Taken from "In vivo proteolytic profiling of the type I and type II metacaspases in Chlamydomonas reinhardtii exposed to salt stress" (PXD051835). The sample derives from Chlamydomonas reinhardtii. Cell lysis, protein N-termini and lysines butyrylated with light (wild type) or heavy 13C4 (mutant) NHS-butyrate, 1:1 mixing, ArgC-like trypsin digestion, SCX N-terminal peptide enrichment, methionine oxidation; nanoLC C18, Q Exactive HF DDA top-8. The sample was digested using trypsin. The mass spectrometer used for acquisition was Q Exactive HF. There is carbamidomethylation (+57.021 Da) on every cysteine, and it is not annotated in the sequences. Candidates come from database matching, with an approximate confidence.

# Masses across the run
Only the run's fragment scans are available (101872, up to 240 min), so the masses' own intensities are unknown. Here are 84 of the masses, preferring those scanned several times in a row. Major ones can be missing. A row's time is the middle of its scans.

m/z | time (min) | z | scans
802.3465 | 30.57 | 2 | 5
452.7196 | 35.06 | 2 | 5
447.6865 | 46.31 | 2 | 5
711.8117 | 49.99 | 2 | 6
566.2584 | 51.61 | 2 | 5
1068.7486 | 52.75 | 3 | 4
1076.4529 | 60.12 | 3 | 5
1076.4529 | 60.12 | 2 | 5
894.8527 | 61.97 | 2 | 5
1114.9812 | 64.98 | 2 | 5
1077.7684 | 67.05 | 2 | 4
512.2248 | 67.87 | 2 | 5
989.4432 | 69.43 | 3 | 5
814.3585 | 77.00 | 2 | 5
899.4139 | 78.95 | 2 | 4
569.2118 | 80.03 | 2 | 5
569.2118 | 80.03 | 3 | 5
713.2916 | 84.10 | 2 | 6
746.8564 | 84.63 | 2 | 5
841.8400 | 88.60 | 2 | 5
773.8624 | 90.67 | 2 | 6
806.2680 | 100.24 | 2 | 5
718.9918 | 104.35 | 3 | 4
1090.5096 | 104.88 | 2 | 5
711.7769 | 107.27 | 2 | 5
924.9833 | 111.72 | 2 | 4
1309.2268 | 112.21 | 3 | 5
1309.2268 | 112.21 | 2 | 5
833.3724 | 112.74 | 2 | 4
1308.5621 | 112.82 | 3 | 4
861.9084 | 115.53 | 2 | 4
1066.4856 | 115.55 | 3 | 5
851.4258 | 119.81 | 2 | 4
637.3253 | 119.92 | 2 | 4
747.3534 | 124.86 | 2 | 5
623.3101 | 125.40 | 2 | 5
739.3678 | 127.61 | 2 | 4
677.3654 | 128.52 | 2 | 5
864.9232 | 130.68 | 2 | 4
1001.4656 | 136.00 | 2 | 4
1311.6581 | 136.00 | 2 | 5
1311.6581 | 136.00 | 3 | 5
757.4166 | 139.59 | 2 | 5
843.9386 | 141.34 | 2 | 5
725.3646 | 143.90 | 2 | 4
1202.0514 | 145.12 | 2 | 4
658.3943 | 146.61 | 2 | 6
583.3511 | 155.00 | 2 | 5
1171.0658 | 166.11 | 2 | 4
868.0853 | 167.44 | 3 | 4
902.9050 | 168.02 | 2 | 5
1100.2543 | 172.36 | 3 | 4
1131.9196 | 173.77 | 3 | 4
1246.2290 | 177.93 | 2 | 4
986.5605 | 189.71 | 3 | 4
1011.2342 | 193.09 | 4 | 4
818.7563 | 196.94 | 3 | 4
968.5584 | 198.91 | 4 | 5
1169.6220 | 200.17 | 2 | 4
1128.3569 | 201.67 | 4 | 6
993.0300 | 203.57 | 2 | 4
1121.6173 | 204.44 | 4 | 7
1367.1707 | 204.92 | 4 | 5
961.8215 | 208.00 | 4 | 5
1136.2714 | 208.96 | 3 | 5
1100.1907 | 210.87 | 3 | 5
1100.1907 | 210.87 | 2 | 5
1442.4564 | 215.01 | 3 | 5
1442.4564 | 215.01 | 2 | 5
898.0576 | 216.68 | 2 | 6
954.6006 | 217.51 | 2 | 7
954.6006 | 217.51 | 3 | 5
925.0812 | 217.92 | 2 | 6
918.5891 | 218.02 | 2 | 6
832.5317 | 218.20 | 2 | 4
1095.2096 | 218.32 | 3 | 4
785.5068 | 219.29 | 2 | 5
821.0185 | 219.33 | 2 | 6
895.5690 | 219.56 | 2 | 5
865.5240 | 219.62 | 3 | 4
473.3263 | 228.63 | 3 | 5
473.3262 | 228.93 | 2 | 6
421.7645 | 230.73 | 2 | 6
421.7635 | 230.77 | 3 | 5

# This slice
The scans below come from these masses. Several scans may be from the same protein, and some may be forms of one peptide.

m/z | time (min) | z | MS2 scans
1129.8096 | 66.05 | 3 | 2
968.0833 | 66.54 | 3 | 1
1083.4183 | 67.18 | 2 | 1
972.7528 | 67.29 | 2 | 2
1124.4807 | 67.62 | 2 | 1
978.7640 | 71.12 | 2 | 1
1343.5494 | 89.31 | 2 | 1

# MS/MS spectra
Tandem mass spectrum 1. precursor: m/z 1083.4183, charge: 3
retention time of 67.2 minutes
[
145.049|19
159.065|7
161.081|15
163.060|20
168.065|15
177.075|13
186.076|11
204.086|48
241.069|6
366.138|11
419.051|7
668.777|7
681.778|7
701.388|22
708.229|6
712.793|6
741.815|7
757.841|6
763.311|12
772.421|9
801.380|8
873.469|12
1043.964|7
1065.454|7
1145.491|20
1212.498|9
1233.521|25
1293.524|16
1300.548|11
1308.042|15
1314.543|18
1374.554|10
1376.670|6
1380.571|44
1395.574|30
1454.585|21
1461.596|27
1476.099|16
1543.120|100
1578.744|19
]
Marked peaks: no assignments
Peptide: no confident match

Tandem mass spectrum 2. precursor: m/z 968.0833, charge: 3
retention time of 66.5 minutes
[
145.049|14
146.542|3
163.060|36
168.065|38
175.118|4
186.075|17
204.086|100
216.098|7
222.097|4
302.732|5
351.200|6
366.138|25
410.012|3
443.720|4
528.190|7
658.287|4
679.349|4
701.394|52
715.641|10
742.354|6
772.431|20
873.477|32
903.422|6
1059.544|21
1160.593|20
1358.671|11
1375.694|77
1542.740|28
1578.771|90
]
Marked peaks:
- 175.118: y1 +R
- 701.394: y7
- 351.200: y7(2+)
- 772.431: y8 +A
- 873.477: y9 +T
- 1160.593: y11 +TW
- 216.098: b2 +NT
- 658.287: b6-NH3
- 168.065: oxonium HexNAc-2H2O
- 186.075: oxonium HexNAc-H2O
- 204.086: oxonium HexNAc
- 366.138: oxonium HexHexNAc
- 528.190: oxonium Hex2HexNAc
- 1375.694: Y0
- 1578.771: Y1
Peptide: NTTWTAPAGTTVR plus an N-glycan near 1525 Da; its composition is open, taking the precursor as the M+2 isotope peak (0.90)

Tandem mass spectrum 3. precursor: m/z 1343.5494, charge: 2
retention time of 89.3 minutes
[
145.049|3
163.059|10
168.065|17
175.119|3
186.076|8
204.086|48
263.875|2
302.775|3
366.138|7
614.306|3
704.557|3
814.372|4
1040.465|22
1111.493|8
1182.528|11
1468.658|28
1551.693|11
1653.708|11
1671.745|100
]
Marked peaks:
- 175.119: y1 +R
- 814.372: y6
- 1040.465: y8 +PE
- 1111.493: y9 +A
- 1182.528: y10 +A
- 168.065: oxonium HexNAc-2H2O
- 186.076: oxonium HexNAc-H2O
- 204.086: oxonium HexNAc
- 366.138: oxonium HexHexNAc
- 1468.658: Y0
- 1671.745: Y1
Peptide: N(HexNAc2Hex5)ATAAPEFFSEER picked at isotope +1 (0.90)

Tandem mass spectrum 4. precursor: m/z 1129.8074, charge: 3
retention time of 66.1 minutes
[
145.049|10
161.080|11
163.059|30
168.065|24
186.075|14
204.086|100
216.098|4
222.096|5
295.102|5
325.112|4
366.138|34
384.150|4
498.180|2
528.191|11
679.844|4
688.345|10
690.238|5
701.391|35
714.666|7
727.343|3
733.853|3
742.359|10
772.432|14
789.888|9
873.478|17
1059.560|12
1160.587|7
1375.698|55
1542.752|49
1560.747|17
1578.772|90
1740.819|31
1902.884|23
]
Marked peaks:
- 701.391: y7
- 772.432: y8 +A
- 873.478: y9 +T
- 1059.560: y10 +W
- 1160.587: y11 +T
- 216.098: b2 +NT
- 168.065: oxonium HexNAc-2H2O
- 186.075: oxonium HexNAc-H2O
- 204.086: oxonium HexNAc
- 366.138: oxonium HexHexNAc
- 528.191: oxonium Hex2HexNAc
- 688.345: Y0(2+)
- 789.888: Y1(2+)
- 1375.698: Y0
- 1578.772: Y1
Peptide: NTTWTAPAGTTVR plus an N-glycan near 2011 Da; its composition is open, taking the precursor as the M+1 isotope peak (0.90)

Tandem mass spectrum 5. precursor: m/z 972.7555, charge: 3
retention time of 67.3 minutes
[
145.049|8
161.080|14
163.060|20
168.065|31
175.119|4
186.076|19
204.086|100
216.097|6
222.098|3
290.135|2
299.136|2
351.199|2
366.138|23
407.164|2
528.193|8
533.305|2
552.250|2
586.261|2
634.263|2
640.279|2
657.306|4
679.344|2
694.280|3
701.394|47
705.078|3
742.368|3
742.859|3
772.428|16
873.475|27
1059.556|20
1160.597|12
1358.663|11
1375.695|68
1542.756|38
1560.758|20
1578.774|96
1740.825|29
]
Marked peaks:
- 175.119: y1 +R
- 533.305: y5
- 701.394: y7 +PA
- 351.199: y7(2+)
- 772.428: y8 +A
- 873.475: y9 +T
- 1059.556: y10 +W
- 1160.597: y11 +T
- 216.097: b2 +NT
- 299.136: b3-H2O
- 586.261: b5-H2O
- 168.065: oxonium HexNAc-2H2O
- 186.076: oxonium HexNAc-H2O
- 204.086: oxonium HexNAc
- 366.138: oxonium HexHexNAc
- 528.193: oxonium Hex2HexNAc
- 1375.695: Y0
- 1578.774: Y1
Peptide: NTTWTAPAGTTVR, glycosylated (about 1541 Da of glycan, composition uncertain) (0.90)

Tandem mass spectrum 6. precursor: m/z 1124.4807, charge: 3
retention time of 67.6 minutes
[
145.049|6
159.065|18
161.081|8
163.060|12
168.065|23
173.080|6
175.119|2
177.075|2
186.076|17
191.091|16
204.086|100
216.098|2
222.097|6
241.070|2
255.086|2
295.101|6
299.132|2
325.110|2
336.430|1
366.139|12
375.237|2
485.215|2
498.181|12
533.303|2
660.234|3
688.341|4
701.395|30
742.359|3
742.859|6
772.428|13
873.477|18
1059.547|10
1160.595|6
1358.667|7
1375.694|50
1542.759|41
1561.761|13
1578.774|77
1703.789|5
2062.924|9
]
Marked peaks:
- 175.119: y1 +R
- 375.237: y3 +TV
- 533.303: y5 +GT
- 701.395: y7 +PA
- 772.428: y8 +A
- 873.477: y9 +T
- 1059.547: y10 +W
- 1160.595: y11 +T
- 216.098: b2 +NT
- 299.132: b3-H2O
- 485.215: b4-H2O
- 168.065: oxonium HexNAc-2H2O
- 186.076: oxonium HexNAc-H2O
- 204.086: oxonium HexNAc
- 366.139: oxonium HexHexNAc
- 688.341: Y0(2+)
- 1375.694: Y0
- 1578.774: Y1
Peptide: NTTWTAPAGTTVR, glycosylated (about 1996 Da of glycan, composition uncertain) (0.90)

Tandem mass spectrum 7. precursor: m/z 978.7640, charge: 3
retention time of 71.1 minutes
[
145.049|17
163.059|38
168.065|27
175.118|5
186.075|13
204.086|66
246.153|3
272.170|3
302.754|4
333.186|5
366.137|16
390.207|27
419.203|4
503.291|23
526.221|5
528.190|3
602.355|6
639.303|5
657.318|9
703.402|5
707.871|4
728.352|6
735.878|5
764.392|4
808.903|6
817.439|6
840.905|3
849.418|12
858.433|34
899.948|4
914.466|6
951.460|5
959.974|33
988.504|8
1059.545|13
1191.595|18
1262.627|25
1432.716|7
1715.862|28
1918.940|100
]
Marked peaks:
- 175.118: y1 +R
- 246.153: y2 +A
- 333.186: y3 +S
- 390.207: y4 +G
- 503.291: y5 +I
- 602.355: y6 +V
- 703.402: y7 +T
- 817.439: y8 +N
- 988.504: y10 +GN
- 1059.545: y11 +A
- 735.878: y16(2+)
- 764.392: y17(2+) +G
- 657.318: b8
- 728.352: b9 +A
- 914.466: y9-NH3
- 526.221: b7-H2O
- 639.303: b8-H2O
- 168.065: oxonium HexNAc-2H2O
- 186.075: oxonium HexNAc-H2O
- 204.086: oxonium HexNAc
- 366.137: oxonium HexHexNAc
- 528.190: oxonium Hex2HexNAc
- 858.433: Y0(2+)
- 959.974: Y1(2+)
- 1715.862: Y0
- 1918.940: Y1
Peptide: TSGGPSGIAGN(HexNAc2Hex5)NTVIGSAR picked at isotope +2 (0.90)

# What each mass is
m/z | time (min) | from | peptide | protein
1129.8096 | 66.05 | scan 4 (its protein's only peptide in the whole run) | NTTWTAPAGTTVR plus an N-glycan near 2011 Da; its composition is open, taking the precursor as the M+1 isotope peak | Pherophorin domain-containing protein (A0A2K3DMI5) (rests on one peptide)
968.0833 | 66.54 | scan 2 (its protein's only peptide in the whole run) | NTTWTAPAGTTVR carrying about 1525 Da of N-glycan of unsettled composition, taking the precursor as the M+2 isotope peak | Pherophorin domain-containing protein (A0A2K3DMI5) (rests on one peptide)
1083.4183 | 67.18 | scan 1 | unlabelled | -
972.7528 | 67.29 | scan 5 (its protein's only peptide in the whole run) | NTTWTAPAGTTVR with an N-glycan of about 1541 Da, composition not settled | Pherophorin domain-containing protein (A0A2K3DMI5) (rests on one peptide)
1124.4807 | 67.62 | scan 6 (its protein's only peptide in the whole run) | NTTWTAPAGTTVR with an N-glycan of about 1996 Da, composition not settled | Pherophorin domain-containing protein (A0A2K3DMI5) (rests on one peptide)
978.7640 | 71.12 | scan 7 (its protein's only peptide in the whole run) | TSGGPSGIAGN(HexNAc2Hex5)NTVIGSAR picked at isotope +2 | Fibrocystin-L (A0A2K3DKH4) (rests on one peptide)
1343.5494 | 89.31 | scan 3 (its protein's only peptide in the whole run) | N(HexNAc2Hex5)ATAAPEFFSEER picked at isotope +1 | Peptidase M28 domain-containing protein (A0A2K3E2Q6) (rests on one peptide)